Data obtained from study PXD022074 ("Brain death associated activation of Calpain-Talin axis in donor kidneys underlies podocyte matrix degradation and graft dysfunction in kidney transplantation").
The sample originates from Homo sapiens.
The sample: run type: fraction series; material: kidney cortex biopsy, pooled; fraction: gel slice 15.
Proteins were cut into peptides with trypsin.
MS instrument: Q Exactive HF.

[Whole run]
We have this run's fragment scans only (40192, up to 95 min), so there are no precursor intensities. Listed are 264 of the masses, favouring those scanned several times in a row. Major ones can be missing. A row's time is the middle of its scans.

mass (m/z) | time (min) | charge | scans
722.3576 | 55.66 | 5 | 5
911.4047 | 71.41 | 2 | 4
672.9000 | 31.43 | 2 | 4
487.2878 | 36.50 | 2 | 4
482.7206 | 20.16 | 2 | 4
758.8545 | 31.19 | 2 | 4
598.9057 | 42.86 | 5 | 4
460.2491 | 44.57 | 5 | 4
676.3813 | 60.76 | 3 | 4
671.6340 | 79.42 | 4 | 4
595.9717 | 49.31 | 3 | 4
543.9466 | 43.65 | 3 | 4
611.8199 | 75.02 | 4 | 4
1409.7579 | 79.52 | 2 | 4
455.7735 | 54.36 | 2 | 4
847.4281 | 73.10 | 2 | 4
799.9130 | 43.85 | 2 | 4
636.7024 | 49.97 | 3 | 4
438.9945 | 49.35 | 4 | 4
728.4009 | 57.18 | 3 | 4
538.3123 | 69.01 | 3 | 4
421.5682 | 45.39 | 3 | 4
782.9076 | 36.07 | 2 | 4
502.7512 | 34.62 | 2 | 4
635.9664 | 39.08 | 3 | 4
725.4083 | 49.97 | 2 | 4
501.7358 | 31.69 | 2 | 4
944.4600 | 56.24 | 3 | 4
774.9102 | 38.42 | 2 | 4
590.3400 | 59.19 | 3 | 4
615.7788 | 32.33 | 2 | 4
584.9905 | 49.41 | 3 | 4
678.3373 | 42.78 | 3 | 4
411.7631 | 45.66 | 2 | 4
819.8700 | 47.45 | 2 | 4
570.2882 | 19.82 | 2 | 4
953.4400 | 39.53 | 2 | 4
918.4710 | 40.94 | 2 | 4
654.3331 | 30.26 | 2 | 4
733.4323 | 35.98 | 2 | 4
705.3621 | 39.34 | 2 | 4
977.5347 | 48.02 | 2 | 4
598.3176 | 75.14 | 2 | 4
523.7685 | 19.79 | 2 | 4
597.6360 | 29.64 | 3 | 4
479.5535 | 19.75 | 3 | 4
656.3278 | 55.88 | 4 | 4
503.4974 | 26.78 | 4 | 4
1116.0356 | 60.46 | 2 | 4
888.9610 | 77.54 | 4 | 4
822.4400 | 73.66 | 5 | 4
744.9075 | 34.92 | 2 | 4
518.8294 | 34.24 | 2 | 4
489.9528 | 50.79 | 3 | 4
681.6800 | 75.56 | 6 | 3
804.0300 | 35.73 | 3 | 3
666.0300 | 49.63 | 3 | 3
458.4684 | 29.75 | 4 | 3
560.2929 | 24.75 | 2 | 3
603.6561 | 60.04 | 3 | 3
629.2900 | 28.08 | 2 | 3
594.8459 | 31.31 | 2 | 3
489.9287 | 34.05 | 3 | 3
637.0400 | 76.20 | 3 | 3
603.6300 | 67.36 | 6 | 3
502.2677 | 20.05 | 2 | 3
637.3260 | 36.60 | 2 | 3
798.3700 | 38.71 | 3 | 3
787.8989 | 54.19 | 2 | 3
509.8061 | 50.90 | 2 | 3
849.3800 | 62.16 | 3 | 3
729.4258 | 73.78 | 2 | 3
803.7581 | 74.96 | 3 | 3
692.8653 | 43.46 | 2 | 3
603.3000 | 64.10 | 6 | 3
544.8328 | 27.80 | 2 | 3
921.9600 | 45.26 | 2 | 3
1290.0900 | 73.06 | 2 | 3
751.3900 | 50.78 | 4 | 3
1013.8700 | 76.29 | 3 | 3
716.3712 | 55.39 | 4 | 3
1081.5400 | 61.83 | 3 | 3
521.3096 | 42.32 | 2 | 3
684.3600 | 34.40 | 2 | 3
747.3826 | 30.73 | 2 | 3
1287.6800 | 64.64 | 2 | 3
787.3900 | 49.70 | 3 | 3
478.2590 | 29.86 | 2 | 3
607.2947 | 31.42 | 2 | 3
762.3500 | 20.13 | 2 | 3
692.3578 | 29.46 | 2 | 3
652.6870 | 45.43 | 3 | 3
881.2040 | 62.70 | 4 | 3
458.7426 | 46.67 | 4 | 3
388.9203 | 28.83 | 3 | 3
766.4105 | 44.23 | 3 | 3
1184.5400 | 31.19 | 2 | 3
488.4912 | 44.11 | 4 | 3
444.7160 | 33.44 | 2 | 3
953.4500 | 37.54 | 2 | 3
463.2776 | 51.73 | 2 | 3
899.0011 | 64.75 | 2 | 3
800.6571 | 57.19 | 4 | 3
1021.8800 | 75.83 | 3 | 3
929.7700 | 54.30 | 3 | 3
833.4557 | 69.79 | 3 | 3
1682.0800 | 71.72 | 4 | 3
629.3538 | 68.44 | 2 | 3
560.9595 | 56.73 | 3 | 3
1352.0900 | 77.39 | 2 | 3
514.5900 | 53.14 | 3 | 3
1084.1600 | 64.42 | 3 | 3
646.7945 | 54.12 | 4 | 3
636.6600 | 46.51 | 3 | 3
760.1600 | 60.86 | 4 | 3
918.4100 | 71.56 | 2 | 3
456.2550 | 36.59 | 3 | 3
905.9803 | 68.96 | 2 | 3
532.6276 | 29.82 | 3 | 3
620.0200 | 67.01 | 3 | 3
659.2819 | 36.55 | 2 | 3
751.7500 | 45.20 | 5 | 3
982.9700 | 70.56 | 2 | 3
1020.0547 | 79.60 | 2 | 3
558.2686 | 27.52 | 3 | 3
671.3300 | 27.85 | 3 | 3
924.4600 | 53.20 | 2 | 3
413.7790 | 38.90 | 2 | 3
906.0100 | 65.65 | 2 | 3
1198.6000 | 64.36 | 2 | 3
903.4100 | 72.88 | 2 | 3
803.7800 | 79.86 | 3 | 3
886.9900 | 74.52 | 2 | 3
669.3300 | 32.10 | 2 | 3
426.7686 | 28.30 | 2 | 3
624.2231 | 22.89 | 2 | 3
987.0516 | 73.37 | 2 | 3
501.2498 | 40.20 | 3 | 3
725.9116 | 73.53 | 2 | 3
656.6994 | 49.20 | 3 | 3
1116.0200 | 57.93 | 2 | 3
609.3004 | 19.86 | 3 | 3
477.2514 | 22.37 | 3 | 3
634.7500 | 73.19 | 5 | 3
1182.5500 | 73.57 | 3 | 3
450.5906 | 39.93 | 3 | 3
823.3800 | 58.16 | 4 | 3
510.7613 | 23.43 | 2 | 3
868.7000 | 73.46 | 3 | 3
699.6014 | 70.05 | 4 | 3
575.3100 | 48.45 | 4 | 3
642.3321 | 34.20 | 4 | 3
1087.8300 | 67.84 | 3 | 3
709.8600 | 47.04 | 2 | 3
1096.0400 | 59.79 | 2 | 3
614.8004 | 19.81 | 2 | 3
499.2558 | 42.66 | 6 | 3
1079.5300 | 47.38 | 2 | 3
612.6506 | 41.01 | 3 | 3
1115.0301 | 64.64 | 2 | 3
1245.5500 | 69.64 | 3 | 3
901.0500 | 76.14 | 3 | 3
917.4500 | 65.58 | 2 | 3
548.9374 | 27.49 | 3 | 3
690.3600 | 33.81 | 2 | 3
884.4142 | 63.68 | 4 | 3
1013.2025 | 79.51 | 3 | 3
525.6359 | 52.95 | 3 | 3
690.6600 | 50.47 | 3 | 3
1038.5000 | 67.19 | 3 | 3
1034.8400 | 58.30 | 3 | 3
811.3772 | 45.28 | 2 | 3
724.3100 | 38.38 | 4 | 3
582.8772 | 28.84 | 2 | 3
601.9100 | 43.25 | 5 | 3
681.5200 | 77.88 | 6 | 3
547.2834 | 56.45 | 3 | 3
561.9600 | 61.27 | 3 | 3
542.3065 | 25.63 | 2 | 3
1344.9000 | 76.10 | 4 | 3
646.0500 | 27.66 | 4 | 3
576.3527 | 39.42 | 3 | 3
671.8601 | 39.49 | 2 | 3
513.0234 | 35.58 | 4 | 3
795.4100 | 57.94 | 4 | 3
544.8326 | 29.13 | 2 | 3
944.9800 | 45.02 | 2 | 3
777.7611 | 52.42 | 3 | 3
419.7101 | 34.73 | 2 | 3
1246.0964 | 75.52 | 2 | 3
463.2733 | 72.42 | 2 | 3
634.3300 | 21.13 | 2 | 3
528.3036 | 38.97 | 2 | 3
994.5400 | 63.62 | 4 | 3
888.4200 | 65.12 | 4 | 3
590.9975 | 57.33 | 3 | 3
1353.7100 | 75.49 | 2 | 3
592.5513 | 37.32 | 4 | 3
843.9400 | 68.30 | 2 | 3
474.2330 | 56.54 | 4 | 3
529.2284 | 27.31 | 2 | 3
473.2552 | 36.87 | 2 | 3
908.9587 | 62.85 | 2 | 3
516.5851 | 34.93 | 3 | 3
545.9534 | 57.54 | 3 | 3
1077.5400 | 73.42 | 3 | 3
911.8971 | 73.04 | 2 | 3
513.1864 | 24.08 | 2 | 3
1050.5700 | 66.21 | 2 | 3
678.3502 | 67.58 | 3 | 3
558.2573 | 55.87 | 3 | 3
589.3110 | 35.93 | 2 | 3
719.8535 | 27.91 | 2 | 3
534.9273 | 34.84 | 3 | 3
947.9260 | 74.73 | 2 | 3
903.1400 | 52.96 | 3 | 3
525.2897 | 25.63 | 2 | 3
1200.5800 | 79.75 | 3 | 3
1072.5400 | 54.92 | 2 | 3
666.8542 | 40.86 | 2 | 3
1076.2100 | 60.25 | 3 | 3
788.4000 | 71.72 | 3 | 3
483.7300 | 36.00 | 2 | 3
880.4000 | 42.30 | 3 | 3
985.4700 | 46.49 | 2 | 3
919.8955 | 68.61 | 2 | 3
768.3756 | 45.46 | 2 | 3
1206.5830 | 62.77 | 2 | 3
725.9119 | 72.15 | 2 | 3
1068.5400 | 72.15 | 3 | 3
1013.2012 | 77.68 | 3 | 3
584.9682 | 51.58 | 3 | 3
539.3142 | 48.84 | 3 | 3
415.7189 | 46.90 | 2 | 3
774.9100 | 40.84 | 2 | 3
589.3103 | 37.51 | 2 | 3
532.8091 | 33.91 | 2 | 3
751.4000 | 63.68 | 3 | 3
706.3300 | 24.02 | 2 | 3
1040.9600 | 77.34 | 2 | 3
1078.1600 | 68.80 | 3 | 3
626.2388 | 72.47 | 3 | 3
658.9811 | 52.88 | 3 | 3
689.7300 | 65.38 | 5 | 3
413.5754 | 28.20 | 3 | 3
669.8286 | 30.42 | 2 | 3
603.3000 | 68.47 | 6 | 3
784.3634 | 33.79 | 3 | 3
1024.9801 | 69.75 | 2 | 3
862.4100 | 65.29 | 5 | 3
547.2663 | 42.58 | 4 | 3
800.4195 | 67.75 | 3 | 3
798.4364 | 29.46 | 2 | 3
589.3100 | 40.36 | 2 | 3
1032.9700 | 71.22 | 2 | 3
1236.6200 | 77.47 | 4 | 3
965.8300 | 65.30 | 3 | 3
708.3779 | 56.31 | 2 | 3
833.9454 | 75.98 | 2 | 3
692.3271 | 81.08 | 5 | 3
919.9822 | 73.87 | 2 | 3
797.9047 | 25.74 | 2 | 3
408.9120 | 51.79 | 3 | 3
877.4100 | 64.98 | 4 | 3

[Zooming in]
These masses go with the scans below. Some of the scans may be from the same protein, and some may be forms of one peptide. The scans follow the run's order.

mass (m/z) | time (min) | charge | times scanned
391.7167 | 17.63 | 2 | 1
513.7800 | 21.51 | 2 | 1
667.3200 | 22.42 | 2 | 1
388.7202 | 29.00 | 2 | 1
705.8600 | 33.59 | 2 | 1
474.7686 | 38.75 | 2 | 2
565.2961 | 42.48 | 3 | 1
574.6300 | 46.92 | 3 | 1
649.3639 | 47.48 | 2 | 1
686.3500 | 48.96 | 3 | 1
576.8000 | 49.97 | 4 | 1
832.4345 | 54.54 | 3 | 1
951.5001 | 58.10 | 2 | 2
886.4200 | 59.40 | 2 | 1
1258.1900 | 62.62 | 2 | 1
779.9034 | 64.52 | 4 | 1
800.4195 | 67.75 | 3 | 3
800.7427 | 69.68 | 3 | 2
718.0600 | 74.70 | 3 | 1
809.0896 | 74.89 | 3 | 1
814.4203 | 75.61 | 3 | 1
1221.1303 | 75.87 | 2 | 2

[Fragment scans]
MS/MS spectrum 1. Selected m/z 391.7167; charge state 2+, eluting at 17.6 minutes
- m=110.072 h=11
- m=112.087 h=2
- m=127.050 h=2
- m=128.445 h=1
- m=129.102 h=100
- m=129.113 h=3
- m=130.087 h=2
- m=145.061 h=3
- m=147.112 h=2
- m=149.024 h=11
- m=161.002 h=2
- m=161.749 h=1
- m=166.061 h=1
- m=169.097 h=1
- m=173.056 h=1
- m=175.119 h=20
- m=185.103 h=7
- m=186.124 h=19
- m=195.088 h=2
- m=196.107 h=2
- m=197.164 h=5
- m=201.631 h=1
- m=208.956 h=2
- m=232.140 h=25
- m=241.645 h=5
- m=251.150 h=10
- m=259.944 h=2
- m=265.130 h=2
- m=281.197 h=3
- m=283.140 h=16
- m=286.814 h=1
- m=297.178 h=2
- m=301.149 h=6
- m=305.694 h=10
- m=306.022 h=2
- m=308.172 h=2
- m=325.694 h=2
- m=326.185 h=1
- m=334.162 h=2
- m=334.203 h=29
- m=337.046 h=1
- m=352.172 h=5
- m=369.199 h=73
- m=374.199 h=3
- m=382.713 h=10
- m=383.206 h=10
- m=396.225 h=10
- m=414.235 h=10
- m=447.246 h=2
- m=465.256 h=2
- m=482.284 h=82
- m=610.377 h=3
Best hit: GDKLGHR
Match confidence: probable, 95%
Next best: none found
Fragment ions: 482.28 y4, 369.20 y3, 175.12 y1, 283.14 b3-H2O, 110.07 imm. H, 305.69 y5++, 414.24 b4, 383.21 parent-NH3++, 382.71 parent-H2O++, 396.23 b4-H2O, 301.15 b3, 352.17 y3-NH3, 241.65 y4++, 129.11 imm. R, 145.06 a2, 610.38 y5, 308.17 internal LGH, 465.26 y4-NH3, 297.18 y5-NH3++, 195.09 internal GH, 112.09 imm. R-NH3, 173.06 b2

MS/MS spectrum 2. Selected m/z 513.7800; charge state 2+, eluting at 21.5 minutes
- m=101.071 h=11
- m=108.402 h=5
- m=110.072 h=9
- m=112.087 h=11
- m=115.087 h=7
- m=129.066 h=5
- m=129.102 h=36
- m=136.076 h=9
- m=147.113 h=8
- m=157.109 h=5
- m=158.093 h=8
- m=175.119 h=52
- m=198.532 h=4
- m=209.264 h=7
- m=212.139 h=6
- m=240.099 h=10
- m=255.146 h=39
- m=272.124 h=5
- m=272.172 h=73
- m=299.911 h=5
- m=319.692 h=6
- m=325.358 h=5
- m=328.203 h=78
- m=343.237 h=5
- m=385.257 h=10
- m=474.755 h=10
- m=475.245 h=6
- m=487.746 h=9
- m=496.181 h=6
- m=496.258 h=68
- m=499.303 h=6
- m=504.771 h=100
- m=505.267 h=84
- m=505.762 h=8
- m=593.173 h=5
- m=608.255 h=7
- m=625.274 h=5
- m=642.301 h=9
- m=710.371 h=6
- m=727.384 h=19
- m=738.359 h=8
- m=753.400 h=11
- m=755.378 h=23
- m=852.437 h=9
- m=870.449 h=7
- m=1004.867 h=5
Best hit: QQDRNIPR
Match confidence: probable, 90%
Next best: none found
Fragment ions: 504.77 parent-H2O++, 505.27 parent-NH3++, 328.20 y5++, 272.17 y2, 175.12 y1, 255.15 y2-NH3, 755.38 b6, 727.38 a6, 753.40 y6-NH3, 101.07 a1, 112.09 imm. R-NH3, 385.26 y3, 240.10 b2-NH3, 642.30 b5, 852.44 b7, 158.09 y1-NH3, 738.36 b6-NH3, 319.69 y5-NH3++, 499.30 y4, 625.27 b5-NH3, 157.11 y1-H2O

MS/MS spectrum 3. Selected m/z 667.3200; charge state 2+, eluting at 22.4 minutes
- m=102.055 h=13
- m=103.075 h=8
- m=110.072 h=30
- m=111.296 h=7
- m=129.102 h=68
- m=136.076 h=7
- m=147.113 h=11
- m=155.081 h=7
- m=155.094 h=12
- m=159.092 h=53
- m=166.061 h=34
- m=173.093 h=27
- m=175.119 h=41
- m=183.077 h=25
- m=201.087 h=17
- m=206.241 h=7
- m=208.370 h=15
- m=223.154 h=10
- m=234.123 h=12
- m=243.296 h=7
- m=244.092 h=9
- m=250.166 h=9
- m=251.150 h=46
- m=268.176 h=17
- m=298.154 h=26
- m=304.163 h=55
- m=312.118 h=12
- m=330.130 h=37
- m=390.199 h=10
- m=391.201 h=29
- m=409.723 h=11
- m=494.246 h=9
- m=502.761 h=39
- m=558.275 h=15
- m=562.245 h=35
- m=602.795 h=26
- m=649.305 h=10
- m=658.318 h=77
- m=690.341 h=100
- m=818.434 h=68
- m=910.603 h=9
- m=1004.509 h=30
Best hit: EAEWKKEEER
Match confidence: secure, 99%
Next best: none found
Fragment ions: 690.34 y5, 658.32 parent-H2O++, 818.43 y6, 304.16 y2, 159.09 imm. W, 175.12 y1, 502.76 y7++, 330.13 b3, 562.25 y4, 1004.51 y7, 173.09 a2, 602.80 y9++, 183.08 b2-H2O, 201.09 b2, 558.28 y8-H2O++, 102.06 a1, 312.12 b3-H2O, 409.72 y6++, 494.25 y7-NH3++

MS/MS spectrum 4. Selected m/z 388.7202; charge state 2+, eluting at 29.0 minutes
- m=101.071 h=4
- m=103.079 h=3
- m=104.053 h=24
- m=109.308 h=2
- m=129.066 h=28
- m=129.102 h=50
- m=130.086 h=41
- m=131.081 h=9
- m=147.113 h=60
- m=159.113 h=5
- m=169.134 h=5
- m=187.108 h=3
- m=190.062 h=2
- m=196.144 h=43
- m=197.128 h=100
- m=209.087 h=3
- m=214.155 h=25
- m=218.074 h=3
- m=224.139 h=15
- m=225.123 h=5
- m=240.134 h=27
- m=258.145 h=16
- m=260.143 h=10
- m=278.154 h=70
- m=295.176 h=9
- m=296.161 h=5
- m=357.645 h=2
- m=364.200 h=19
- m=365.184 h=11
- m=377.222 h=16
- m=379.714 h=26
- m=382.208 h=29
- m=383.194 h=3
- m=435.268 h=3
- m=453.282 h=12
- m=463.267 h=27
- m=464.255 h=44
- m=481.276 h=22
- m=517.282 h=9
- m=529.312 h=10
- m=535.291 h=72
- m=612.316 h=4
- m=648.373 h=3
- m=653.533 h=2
Best hit: QIASVMK
Match confidence: secure, 99%
Next best: none found
Fragment ions: 535.29 y5, 278.15 y2, 147.11 y1, 129.10 y1-H2O, 464.26 y4, 130.09 y1-NH3, 382.21 b4-H2O, 240.13 internal ASV-H2O, 379.71 parent-H2O++, 214.16 a2, 104.05 imm. M, 481.28 b5-H2O, 377.22 y3, 258.15 internal ASV, 224.14 b2-H2O, 260.14 y2-H2O, 517.28 y5-H2O, 295.18 b3-H2O, 225.12 b2-NH3, 296.16 b3-NH3, 159.11 internal SV-CO, 101.07 a1, 612.32 b6-H2O, 383.19 b4-NH3, 648.37 y6, 187.11 internal SV

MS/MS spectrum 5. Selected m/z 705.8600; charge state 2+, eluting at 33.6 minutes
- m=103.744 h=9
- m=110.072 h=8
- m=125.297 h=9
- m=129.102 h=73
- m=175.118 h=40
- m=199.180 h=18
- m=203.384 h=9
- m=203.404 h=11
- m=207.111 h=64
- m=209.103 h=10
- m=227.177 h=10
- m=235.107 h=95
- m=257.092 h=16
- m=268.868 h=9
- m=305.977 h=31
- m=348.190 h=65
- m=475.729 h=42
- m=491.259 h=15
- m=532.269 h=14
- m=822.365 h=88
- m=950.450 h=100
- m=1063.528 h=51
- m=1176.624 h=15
Best hit: SFLLKDSETSQR
Match confidence: probable, 90%
Next best: none found
Fragment ions: 950.45 y8, 235.11 b2, 822.37 y7, 348.19 b3, 207.11 a2, 1063.53 y9, 475.73 y8++, 175.12 y1, 491.26 y4, 1176.62 y10, 532.27 y9++

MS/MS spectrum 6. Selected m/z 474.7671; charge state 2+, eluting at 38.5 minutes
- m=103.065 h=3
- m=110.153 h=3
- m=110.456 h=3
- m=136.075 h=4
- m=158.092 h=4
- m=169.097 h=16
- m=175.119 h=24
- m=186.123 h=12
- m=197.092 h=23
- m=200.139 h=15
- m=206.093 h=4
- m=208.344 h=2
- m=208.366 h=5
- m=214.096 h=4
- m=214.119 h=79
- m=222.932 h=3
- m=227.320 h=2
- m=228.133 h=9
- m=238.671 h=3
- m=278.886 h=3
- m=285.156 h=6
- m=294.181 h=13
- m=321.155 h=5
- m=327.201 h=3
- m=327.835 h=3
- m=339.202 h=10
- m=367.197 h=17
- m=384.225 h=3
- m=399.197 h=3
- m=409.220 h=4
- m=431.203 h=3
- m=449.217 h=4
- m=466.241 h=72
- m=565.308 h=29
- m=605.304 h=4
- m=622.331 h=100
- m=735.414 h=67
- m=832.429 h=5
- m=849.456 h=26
Best hit: VNLGVGAYR
Match confidence: secure, 99%
Next best: none found
Fragment ions: 622.33 y6, 214.12 b2, 466.24 y4, 735.41 y7, 565.31 y5, 849.46 y8, 175.12 y1, 197.09 b2-NH3, 367.20 b4-NH3, 200.14 internal NL-CO, 186.12 a2, 228.13 internal NL, 285.16 internal NLG, 321.16 y2-NH3, 832.43 y8-NH3, 605.30 y6-NH3, 449.22 y4-NH3, 409.22 y3, 136.08 imm. Y, 158.09 y1-NH3, 327.20 b3, 384.23 b4

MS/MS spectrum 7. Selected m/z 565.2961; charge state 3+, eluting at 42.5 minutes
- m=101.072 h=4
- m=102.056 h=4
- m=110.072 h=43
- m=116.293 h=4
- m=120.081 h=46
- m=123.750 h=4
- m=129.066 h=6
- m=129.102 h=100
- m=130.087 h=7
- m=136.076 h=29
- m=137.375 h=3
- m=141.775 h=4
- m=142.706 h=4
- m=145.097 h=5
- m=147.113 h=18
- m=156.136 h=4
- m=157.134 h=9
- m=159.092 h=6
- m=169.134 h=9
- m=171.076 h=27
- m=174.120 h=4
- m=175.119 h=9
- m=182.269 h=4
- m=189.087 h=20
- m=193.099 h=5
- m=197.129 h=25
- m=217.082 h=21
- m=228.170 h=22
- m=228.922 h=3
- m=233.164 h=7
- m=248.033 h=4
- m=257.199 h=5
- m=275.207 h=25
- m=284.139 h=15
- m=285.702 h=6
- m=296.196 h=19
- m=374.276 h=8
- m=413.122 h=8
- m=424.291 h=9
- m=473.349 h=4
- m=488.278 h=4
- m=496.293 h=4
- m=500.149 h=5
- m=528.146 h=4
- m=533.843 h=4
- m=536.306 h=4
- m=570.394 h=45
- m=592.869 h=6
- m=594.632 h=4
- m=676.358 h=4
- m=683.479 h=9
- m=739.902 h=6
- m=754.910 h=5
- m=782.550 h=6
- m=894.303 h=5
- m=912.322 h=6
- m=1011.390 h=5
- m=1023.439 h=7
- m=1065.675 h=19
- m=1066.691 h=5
Best hit: TDDC[Carbamidomethyl]HPWVLPVVKK
Match confidence: secure, 99%
Next best: none found
Fragment ions: 129.10 y1-H2O, 570.39 y5, 110.07 imm. H, 275.21 y2, 217.08 b2, 189.09 a2, 296.20 internal PVV, 1065.68 y9, 147.11 y1, 424.29 internal PVVK, 683.48 y6, 374.28 y3, 413.12 internal DC[Carbamidomethyl]H, 130.09 y1-NH3, 285.70 y5++, 159.09 imm. W, 912.32 b7, 782.55 y7, 1011.39 b8, 894.30 b7-H2O, 257.20 y2-H2O, 528.15 internal DDC[Carbamidomethyl]H, 473.35 y4, 496.29 internal PWVL

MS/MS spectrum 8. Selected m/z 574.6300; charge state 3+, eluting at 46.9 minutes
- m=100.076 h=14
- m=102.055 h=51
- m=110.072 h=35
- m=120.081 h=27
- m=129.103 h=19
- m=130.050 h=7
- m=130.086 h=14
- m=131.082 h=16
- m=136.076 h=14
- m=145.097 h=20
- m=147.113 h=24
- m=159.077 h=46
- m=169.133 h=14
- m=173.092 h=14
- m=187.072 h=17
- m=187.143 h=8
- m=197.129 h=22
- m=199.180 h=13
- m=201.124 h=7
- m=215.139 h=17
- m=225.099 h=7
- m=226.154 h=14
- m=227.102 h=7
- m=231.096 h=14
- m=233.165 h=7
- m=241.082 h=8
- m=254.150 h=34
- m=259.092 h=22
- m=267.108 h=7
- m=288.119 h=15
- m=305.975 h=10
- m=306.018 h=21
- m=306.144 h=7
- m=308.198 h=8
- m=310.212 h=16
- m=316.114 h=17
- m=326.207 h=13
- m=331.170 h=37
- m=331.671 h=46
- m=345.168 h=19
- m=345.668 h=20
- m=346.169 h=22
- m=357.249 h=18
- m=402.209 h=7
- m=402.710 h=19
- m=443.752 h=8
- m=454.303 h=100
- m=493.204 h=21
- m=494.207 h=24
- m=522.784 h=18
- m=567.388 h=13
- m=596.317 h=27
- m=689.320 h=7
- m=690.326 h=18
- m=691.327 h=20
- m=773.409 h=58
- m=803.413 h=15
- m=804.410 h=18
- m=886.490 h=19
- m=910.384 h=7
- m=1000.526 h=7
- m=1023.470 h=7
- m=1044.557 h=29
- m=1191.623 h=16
Best hit: TGEEIFGTIGMRPNAK at M+1
Match confidence: probable, 90%
Next best: none found
Fragment ions: 773.41 y7, 102.06 imm. E, 159.08 b2, 1044.56 y10, 120.08 imm. F, 596.32 y11++, 147.11 y1, 886.49 y8, 345.17 internal GMR, 129.10 y1-H2O, 522.78 y10++, 316.11 internal GEE, 1191.62 y11, 131.08 a2, 288.12 b3, 130.09 y1-NH3, 443.75 y8++, 306.14 internal FGT, 201.12 y2-NH3

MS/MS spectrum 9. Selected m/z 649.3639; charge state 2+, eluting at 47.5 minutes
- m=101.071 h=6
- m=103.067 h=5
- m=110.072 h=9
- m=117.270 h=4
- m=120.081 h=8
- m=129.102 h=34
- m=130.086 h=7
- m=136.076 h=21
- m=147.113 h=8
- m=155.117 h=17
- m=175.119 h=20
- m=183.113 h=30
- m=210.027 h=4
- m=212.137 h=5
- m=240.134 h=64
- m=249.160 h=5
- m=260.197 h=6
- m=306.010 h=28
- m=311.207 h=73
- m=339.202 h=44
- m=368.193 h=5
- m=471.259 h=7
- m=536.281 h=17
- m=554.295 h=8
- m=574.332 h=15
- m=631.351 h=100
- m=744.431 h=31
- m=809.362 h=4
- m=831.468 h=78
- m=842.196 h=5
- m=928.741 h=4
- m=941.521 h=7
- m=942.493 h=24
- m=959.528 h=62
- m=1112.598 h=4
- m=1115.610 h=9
Best hit: [Delta:H(2)C(2)]-VGGVQSLGGTGALR
Match confidence: probable, 90%
Next best: none found
Fragment ions: 631.35 y7, 831.47 y9, 311.21 a4, 240.13 b3, 959.53 y10, 339.20 b4, 744.43 y8, 183.11 b2, 942.49 y10-NH3, 175.12 y1, 155.12 a2, 536.28 b6-H2O, 574.33 y6, 1115.61 y12, 554.30 b6, 941.52 y10-H2O, 471.26 y10-H2O++, 101.07 imm. Q, 212.14 a3

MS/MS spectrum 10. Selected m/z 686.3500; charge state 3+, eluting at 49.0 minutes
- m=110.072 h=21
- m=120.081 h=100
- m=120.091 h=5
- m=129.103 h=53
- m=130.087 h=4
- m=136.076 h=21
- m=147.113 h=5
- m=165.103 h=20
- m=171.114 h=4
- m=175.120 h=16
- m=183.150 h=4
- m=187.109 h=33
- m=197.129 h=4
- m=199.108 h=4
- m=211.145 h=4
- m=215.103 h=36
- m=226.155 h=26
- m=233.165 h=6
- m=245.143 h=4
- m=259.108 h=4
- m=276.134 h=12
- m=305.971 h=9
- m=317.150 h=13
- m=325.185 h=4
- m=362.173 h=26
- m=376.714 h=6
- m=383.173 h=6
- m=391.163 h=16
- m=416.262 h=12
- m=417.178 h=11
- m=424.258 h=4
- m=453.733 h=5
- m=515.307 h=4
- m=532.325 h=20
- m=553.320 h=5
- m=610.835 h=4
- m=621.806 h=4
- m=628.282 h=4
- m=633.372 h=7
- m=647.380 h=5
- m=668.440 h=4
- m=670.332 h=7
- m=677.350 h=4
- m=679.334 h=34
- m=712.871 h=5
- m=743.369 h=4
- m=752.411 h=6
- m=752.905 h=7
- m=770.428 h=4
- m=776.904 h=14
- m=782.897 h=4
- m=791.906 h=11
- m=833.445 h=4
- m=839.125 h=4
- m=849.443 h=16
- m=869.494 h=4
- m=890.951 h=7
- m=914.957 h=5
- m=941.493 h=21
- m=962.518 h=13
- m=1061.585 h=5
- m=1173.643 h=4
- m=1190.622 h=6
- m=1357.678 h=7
Best hit: FQDLGAAYEVLSDSEKRK at M+1
Match confidence: secure, 99%
Next best: none found
Fragment ions: 120.08 imm. F, 129.10 y1-H2O, 136.08 imm. Y, 849.44 y7, 391.16 b3, 776.90 y14++, 962.52 y8, 276.13 b2, 890.95 y16++, 1190.62 y10, 1061.59 y9, 647.38 y5, 147.11 y1, 712.87 y12++, 259.11 b2-NH3, 833.45 y15++, 130.09 y1-NH3, 677.35 y11++

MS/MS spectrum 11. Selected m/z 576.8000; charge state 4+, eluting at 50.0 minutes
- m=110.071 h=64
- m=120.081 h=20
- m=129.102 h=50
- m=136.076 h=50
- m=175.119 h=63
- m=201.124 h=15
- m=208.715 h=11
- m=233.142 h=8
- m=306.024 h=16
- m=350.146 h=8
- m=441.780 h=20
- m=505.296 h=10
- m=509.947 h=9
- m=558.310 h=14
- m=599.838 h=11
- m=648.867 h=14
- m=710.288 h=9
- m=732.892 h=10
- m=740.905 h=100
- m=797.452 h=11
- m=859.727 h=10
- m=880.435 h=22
Best hit: C[Carbamidomethyl]SLPDHLPSVGEEPREVLLR at M+1
Match confidence: probable, 90%
Next best: none found
Fragment ions: 740.91 y13++, 110.07 imm. H, 175.12 y1, 441.78 y7++, 201.12 internal SL, 648.87 y11++, 797.45 y14++, 710.29 b6, 350.15 internal PDH

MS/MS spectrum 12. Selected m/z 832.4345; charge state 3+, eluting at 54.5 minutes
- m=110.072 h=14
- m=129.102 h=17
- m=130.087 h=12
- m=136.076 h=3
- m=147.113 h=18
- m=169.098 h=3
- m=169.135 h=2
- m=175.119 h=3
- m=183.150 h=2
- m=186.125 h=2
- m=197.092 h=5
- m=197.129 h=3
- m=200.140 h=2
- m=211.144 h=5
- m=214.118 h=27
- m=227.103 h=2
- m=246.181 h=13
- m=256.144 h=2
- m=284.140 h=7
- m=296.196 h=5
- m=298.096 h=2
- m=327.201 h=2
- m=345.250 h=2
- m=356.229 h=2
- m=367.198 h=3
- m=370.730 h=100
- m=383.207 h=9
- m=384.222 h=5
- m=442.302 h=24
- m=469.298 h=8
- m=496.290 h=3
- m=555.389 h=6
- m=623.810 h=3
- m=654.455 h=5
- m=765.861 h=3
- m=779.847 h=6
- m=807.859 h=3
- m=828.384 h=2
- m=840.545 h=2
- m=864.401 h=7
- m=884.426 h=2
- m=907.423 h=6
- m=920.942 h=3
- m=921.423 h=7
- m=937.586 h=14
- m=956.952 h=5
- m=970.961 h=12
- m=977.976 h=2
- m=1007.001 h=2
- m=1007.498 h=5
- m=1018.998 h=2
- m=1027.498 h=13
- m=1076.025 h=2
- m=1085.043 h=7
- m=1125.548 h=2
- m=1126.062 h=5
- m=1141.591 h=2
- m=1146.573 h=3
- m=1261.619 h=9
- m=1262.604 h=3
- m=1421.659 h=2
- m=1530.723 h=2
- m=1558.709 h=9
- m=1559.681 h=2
Relative to scan 6, the neutral mass is about 1546.76 Da heavier. Recurring here: that scan's b2, b3 and b4.
Best hit: VNLGVGAYRTDDC[Carbamidomethyl]HPWVLPVVK
Match confidence: secure, 99%
Next best: none found
Fragment ions: 214.12 b2, 442.30 y4, 147.11 y1, 129.10 y1-H2O, 937.59 y8, 110.07 imm. H, 1027.50 b18++, 246.18 y2, 970.96 b17++, 130.09 y1-NH3, 1261.62 b12, 383.21 internal PWV, 1558.71 b14, 469.30 y8++, 921.42 b16++, 284.14 internal PW, 1085.04 y19++, 555.39 y5, 197.09 b2-NH3, 296.20 internal PVV, 654.46 y6, 211.14 internal LP, 384.22 b4, 496.29 internal PWVL, 136.08 imm. Y, 367.20 b4-NH3, 197.13 internal PV, 1076.03 b19++, 327.20 b3, 186.13 a2, 1421.66 b13, 1141.59 y20++, 1125.55 b20++, 169.14 internal PV-CO, 1007.00 y17++, 183.15 internal LP-CO, 356.23 a4, 298.10 internal C[Carbamidomethyl]H, 256.14 internal PW-CO, 828.38 b15++, 345.25 y3

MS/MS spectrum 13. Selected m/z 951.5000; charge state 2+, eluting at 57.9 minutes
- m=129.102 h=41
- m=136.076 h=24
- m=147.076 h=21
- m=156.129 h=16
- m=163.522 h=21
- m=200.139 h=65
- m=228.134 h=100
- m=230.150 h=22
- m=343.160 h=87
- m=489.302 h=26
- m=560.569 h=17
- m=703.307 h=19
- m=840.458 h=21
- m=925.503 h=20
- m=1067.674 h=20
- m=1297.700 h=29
Best hit: NLDYVATSIHEAVTKIQ
Match confidence: probable, 90%
Next best: none found
Fragment ions: 228.13 b2, 343.16 b3, 200.14 a2, 1297.70 y12, 489.30 y4, 136.08 imm. Y, 230.15 internal TK, 147.08 y1, 925.50 y8

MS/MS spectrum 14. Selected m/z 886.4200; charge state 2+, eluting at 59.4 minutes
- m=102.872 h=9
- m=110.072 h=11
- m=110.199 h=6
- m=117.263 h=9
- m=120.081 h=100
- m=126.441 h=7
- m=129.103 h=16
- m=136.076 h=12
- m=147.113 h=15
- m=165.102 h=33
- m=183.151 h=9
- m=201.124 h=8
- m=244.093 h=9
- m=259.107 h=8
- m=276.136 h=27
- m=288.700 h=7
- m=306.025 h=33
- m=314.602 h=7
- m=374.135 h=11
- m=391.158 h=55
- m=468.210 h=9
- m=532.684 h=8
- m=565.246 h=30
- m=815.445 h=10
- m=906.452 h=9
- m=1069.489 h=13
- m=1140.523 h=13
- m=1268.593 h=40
Best hit: FQDLGAAYEVLSDSEK
Match confidence: secure, 99%
Next best: none found
Fragment ions: 120.08 imm. F, 391.16 b3, 1268.59 y12, 565.25 y5, 276.14 b2, 129.10 y1-H2O, 147.11 y1, 1069.49 y9, 1140.52 y10, 136.08 imm. Y, 374.14 b3-NH3, 906.45 y8, 244.09 internal QD, 259.11 b2-NH3, 201.12 internal LS

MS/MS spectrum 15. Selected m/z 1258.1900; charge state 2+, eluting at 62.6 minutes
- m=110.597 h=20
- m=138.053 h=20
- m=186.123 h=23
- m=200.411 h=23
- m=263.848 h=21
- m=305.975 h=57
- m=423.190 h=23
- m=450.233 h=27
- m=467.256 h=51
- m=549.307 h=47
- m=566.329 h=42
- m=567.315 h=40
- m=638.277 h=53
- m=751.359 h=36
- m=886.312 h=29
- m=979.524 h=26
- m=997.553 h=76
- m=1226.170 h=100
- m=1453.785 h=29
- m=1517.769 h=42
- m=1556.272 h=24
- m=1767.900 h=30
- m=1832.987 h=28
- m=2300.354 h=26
Best hit: VGNLTVVGKEPESILQVLSQM[Oxidation]EK at M+1
Match confidence: uncertain, 60%
Next best: something else (uncertain, 40%)
Fragment ions: 997.55 b10, 638.28 y5, 467.26 b5-H2O, 1517.77 y13, 566.33 b6-H2O, 567.32 b6-NH3, 751.36 y6, 1453.79 y13-CH4SO, 186.12 internal GK, 423.19 y3

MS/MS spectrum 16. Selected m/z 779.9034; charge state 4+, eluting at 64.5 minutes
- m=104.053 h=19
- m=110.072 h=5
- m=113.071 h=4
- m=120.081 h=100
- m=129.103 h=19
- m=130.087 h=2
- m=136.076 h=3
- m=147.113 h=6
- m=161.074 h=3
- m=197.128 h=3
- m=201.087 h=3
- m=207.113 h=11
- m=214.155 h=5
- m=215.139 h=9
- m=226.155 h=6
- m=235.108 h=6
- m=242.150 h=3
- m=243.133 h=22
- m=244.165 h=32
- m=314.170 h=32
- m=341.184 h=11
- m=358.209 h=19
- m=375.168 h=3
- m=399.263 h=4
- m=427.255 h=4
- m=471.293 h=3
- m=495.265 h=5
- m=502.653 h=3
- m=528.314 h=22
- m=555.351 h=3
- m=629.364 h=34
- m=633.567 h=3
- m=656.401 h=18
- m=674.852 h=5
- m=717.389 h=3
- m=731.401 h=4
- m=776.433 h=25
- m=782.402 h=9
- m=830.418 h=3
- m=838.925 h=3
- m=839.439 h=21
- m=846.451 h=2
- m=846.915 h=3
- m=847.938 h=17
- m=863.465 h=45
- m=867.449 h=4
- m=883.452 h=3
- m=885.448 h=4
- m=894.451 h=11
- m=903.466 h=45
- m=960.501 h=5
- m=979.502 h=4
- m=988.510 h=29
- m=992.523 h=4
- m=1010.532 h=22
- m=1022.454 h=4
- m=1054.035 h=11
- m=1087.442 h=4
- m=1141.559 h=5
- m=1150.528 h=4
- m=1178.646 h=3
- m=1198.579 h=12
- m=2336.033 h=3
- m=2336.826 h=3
Best hit: LEALKTPGTWNHITDQIGMFSFTGLNPK
Match confidence: secure, 99%
Next best: none found
Fragment ions: 120.08 imm. F, 863.47 y8, 903.47 b16++, 629.36 y6, 244.17 y2, 314.17 b3, 988.51 b18++, 776.43 y7, 243.13 b2, 1010.53 y9, 528.31 y5, 839.44 b15++, 358.21 y3, 129.10 y1-H2O, 104.05 imm. M, 656.40 b6, 1198.58 y11, 341.18 y3-NH3, 894.45 b16-H2O++, 207.11 internal FS-CO, 1054.04 b19++, 215.14 a2, 235.11 internal FS, 147.11 y1, 226.16 y2-H2O, 214.16 internal QI-CO, 110.07 imm. H, 1141.56 y10, 674.85 b12++, 979.50 b18-H2O++, 399.26 a4, 992.52 y9-H2O, 427.26 b4, 731.40 b13++, 555.35 b5, 471.29 y4, 830.42 b15-H2O++, 242.15 internal QI, 201.09 internal EA, 846.45 y8-NH3, 130.09 y1-NH3

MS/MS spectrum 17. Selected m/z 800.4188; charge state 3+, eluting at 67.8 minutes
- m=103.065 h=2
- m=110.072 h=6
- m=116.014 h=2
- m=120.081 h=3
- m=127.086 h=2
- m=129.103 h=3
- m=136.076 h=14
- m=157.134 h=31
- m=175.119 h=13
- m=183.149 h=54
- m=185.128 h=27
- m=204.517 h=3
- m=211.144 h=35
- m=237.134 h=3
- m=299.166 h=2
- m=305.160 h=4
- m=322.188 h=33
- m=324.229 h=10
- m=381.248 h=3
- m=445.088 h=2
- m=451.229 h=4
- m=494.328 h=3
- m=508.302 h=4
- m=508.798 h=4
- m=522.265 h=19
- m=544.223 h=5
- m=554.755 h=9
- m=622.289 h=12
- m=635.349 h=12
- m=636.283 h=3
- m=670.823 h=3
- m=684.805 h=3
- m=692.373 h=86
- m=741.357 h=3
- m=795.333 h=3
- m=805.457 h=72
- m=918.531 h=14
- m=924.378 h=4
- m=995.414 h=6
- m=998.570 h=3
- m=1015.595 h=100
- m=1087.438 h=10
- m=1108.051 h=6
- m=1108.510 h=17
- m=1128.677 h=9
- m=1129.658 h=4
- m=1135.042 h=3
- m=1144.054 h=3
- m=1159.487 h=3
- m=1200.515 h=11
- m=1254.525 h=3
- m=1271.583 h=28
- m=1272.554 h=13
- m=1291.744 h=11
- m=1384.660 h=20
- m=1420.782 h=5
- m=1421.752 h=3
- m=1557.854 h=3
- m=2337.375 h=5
Best hit: IANDNSLNHEYLPILGLAEFR
Match confidence: secure, 99%
Next best: none found
Fragment ions: 1015.60 y9, 692.37 y6, 805.46 y7, 183.15 internal LP-CO, 211.14 internal LP, 322.19 y2, 157.13 a2, 1271.58 b11, 185.13 b2, 1384.66 b12, 522.27 y4, 1108.51 b10, 136.08 imm. Y, 918.53 y8, 175.12 y1, 635.35 y5, 1291.74 y11, 324.23 internal LPI, 554.76 b10++, 1128.68 y10, 110.07 imm. H, 1108.05 y19++, 1420.78 y12, 508.30 y9++, 305.16 y2-NH3, 451.23 y3, 998.57 y9-NH3, 741.36 b13++, 636.28 b11++, 1254.53 b11-NH3, 120.08 imm. F, 1557.85 y13, 381.25 internal PILG, 299.17 b3

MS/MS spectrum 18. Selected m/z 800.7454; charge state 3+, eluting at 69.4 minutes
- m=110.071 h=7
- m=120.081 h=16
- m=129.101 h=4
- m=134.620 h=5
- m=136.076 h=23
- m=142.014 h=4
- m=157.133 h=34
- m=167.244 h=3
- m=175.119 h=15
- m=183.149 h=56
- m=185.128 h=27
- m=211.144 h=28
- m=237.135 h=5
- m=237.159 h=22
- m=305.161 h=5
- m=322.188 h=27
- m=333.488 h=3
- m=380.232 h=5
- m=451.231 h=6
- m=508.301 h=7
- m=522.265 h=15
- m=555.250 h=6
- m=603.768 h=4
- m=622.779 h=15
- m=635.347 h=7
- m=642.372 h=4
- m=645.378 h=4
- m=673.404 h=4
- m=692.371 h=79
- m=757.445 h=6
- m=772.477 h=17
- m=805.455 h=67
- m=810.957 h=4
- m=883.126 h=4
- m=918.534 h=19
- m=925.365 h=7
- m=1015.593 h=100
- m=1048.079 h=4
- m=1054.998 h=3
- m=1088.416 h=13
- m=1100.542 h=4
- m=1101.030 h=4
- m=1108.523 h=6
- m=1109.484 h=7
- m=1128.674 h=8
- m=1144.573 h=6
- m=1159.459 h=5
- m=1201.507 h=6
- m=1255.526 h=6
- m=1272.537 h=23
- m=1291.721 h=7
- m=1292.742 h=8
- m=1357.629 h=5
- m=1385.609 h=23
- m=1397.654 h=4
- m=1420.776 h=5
Best hit: IANDN[Deamidated]SLNHEYLPILGLAEFR
Match confidence: outside chance, 35%
Next best: IAN[Deamidated]DNSLNHEYLPILGLAEFR (outside chance, 35%); IANDNSLN[Deamidated]HEYLPILGLAEFR (outside chance, 25%)
The doubt is over which residue is modified.
Fragment ions, taking the likeliest candidate: 1015.59 y9, 692.37 y6, 805.46 y7, 183.15 internal LP-CO, 157.13 a2, 211.14 internal LP, 185.13 b2, 322.19 y2, 1272.54 b11, 136.08 imm. Y, 1385.61 b12, 918.53 y8, 120.08 imm. F, 175.12 y1, 522.27 y4, 1128.67 y10, 110.07 imm. H, 508.30 y9++, 1291.72 y11, 635.35 y5, 1109.48 b10, 555.25 b10++, 1255.53 b11-NH3, 451.23 y3, 305.16 y2-NH3, 1357.63 a12, 1420.78 y12

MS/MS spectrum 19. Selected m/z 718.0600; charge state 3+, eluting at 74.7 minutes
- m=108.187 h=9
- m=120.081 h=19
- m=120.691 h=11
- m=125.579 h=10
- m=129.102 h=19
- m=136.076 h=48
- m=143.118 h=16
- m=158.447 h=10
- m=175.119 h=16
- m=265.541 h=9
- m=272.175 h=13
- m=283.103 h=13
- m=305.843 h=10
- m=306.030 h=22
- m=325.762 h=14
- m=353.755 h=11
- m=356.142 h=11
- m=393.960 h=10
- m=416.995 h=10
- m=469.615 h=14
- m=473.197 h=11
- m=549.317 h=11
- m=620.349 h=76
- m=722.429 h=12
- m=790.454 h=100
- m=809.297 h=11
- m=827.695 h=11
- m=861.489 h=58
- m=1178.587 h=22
Best hit: GKFIYITPEELAAVANFIR
Match confidence: probable, 90%
Next best: none found
Fragment ions: 790.45 y7, 620.35 y5, 861.49 y8, 136.08 imm. Y, 1178.59 b10, 120.08 imm. F, 175.12 y1, 722.43 b6, 549.32 y4, 356.14 internal PEE

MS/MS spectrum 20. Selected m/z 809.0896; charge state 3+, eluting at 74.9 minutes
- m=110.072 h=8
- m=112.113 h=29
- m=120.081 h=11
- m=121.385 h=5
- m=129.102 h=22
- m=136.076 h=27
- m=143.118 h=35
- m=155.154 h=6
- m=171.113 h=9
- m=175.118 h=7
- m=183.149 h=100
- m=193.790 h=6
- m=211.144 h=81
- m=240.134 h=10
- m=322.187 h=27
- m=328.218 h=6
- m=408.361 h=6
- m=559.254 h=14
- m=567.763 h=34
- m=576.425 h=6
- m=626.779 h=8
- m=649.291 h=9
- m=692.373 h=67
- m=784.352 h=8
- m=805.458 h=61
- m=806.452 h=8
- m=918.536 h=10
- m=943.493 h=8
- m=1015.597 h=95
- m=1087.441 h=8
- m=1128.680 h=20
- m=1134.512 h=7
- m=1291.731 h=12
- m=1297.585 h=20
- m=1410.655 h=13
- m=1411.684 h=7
Best hit: [Delta:H(2)C(2)]-IANDNSLNHEYLPILGLAEFR
Match confidence: outside chance, 30%
Next best: something else (favoured, 70%)
Fragment ions: 183.15 a2, 1015.60 y9, 211.14 b2, 692.37 y6, 805.46 y7, 143.12 internal LG-CO, 567.76 b10++, 112.11 a1, 136.08 imm. Y, 322.19 y2, 1128.68 y10, 1297.59 b11, 559.25 b10-NH3++, 1410.66 b12, 1291.73 y11, 120.08 imm. F, 918.54 y8, 649.29 b11++, 171.11 internal LG, 110.07 imm. H, 943.49 b17-H2O++, 175.12 y1, 1134.51 b10

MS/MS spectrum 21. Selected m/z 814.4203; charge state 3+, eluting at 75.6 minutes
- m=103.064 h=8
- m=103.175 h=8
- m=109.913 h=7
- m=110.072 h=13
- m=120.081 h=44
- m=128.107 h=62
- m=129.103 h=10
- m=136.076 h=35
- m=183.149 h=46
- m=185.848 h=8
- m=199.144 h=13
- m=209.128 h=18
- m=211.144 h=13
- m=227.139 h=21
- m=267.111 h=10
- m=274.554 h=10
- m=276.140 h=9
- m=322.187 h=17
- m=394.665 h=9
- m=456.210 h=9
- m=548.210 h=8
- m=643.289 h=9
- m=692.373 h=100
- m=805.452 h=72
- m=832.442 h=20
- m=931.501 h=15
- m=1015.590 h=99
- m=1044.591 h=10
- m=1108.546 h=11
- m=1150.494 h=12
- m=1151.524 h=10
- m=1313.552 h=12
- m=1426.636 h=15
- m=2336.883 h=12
Best hit: [Acetyl]-IANDNSLNHEYLPILGLAEFR
Match confidence: outside chance, 35%
Next best: something else (favoured, 65%)
Fragment ions: 692.37 y6, 1015.59 y9, 805.45 y7, 128.11 a1, 183.15 internal LP-CO, 120.08 imm. F, 136.08 imm. Y, 227.14 b2, 209.13 b2-H2O, 322.19 y2, 1426.64 b12, 199.14 a2, 110.07 imm. H, 211.14 internal LP, 1150.49 b10, 1313.55 b11, 456.21 b4

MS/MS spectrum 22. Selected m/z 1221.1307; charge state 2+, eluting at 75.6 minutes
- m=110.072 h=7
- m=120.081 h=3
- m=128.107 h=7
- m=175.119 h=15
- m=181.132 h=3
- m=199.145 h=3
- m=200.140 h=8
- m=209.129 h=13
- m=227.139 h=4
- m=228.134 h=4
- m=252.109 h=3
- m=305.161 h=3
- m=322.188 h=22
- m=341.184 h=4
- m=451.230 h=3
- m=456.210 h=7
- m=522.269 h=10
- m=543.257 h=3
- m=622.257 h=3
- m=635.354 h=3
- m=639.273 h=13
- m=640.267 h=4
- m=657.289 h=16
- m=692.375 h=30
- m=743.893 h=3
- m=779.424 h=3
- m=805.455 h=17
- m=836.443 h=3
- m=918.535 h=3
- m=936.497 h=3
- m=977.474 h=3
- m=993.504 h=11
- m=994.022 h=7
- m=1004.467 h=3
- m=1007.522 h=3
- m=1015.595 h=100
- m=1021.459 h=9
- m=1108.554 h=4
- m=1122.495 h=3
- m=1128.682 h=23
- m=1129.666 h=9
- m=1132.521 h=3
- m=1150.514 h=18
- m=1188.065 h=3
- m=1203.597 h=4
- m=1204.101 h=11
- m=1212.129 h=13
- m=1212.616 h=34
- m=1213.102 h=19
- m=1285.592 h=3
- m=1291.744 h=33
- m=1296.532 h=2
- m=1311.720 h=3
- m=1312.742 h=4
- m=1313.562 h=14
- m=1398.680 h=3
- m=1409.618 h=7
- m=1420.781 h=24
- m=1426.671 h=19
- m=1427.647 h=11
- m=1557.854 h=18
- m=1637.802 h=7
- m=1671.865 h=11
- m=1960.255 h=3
Against scan 17, this peptide measures about 42.01 Da heavier. Shared peaks include that scan's y6, y7, y8, y9, y10, y11, y12 and y13. Moved by the same mass: that scan's b2 to 227.14, b3 to 341.18, b10 to 1150.51, b12 to 1426.67.
Best hit: [Acetyl]-IANDNSLNHEYLPILGLAEFR
Match confidence: probable, 90%
Next best: none found
Fragment ions: 1015.60 y9, 1212.62 parent-NH3++, 1291.74 y11, 692.38 y6, 1420.78 y12, 1128.68 y10, 322.19 y2, 1426.67 b12, 1557.85 y13, 1150.51 b10, 805.46 y7, 657.29 b6, 175.12 y1, 1313.56 b11, 639.27 b6-H2O, 1212.13 parent-H2O++, 209.13 b2-H2O, 1671.87 y14, 522.27 y4, 1021.46 b9, 200.14 internal LN-CO, 456.21 b4, 110.07 imm. H, 128.11 a1, 1409.62 b12-NH3, 341.18 b3, 227.14 b2, 640.27 b6-NH3, 228.13 internal LN, 779.42 y13++, 918.54 y8, 543.26 internal HEYL, 635.35 y5, 199.15 a2, 451.23 y3, 936.50 y16++, 252.11 internal NH, 1132.52 b10-H2O, 120.08 imm. F, 305.16 y2-NH3, 836.44 y14++, 1296.53 b11-NH3

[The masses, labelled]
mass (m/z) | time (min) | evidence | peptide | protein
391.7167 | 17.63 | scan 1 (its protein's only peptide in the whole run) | GDKLGHR | CASP4 (rests on one peptide)
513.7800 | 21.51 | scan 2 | QQDRNIPR | DNAJB11
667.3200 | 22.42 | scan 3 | EAEWKKEEER | DDRGK1
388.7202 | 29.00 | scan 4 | QIASVMK | GOT1
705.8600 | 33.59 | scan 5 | SFLLKDSETSQR | SHMT2
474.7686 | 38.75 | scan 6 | VNLGVGAYR | GOT1
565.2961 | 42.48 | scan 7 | TDDC[Carbamidomethyl]HPWVLPVVKK | GOT1
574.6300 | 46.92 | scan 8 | TGEEIFGTIGMRPNAK at M+1 | PRMT1
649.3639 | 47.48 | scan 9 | [Delta:H(2)C(2)]-VGGVQSLGGTGALR | GOT1
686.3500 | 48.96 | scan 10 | FQDLGAAYEVLSDSEKRK at M+1 | DNAJB11
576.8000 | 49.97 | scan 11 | C[Carbamidomethyl]SLPDHLPSVGEEPREVLLR at M+1 | CHKB
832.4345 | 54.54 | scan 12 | VNLGVGAYRTDDC[Carbamidomethyl]HPWVLPVVK | GOT1
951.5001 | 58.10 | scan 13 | NLDYVATSIHEAVTKIQ | GOT1
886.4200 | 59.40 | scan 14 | FQDLGAAYEVLSDSEK | DNAJB11
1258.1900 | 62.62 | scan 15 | VGNLTVVGKEPESILQVLSQM[Oxidation]EK at M+1 (uncertain) | GOT1, if the peptide is right
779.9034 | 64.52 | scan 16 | LEALKTPGTWNHITDQIGMFSFTGLNPK | GOT1
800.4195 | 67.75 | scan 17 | IANDNSLNHEYLPILGLAEFR | GOT1
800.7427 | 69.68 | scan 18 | IANDN[Deamidated]SLNHEYLPILGLAEFR (site uncertain) | GOT1
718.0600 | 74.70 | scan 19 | GKFIYITPEELAAVANFIR | DDRGK1
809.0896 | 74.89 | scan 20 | [Delta:H(2)C(2)]-IANDNSLNHEYLPILGLAEFR (only a guess) | GOT1, if the peptide is right
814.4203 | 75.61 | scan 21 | [Acetyl]-IANDNSLNHEYLPILGLAEFR (only a guess) | GOT1, if the peptide is right
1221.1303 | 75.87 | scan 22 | [Acetyl]-IANDNSLNHEYLPILGLAEFR | GOT1

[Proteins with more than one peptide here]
- Scans 2, 10 and 14: 3 peptides of DnaJ homolog subfamily B member 11 (DNAJB11, Q9UBS4). These scans cover residues 67-84 and 123-130 of its 358 residues.
- Scans 3 and 19: 2 peptides of DDRGK domain-containing protein 1 (DDRGK1, Q96HY6). These scans cover residues 153-162 and 266-284 of its 314 residues.
- Scans 4, 6, 7, 9, 12, 13, 16, 17, 18 and 22: 8 peptides of Aspartate aminotransferase, cytoplasmic (GOT1, P17174). These scans cover residues 34-56, 61-81, 101-114, 208-214, 342-369 and 397-413 of its 413 residues. Scans 15, 20 and 21 may belong here too.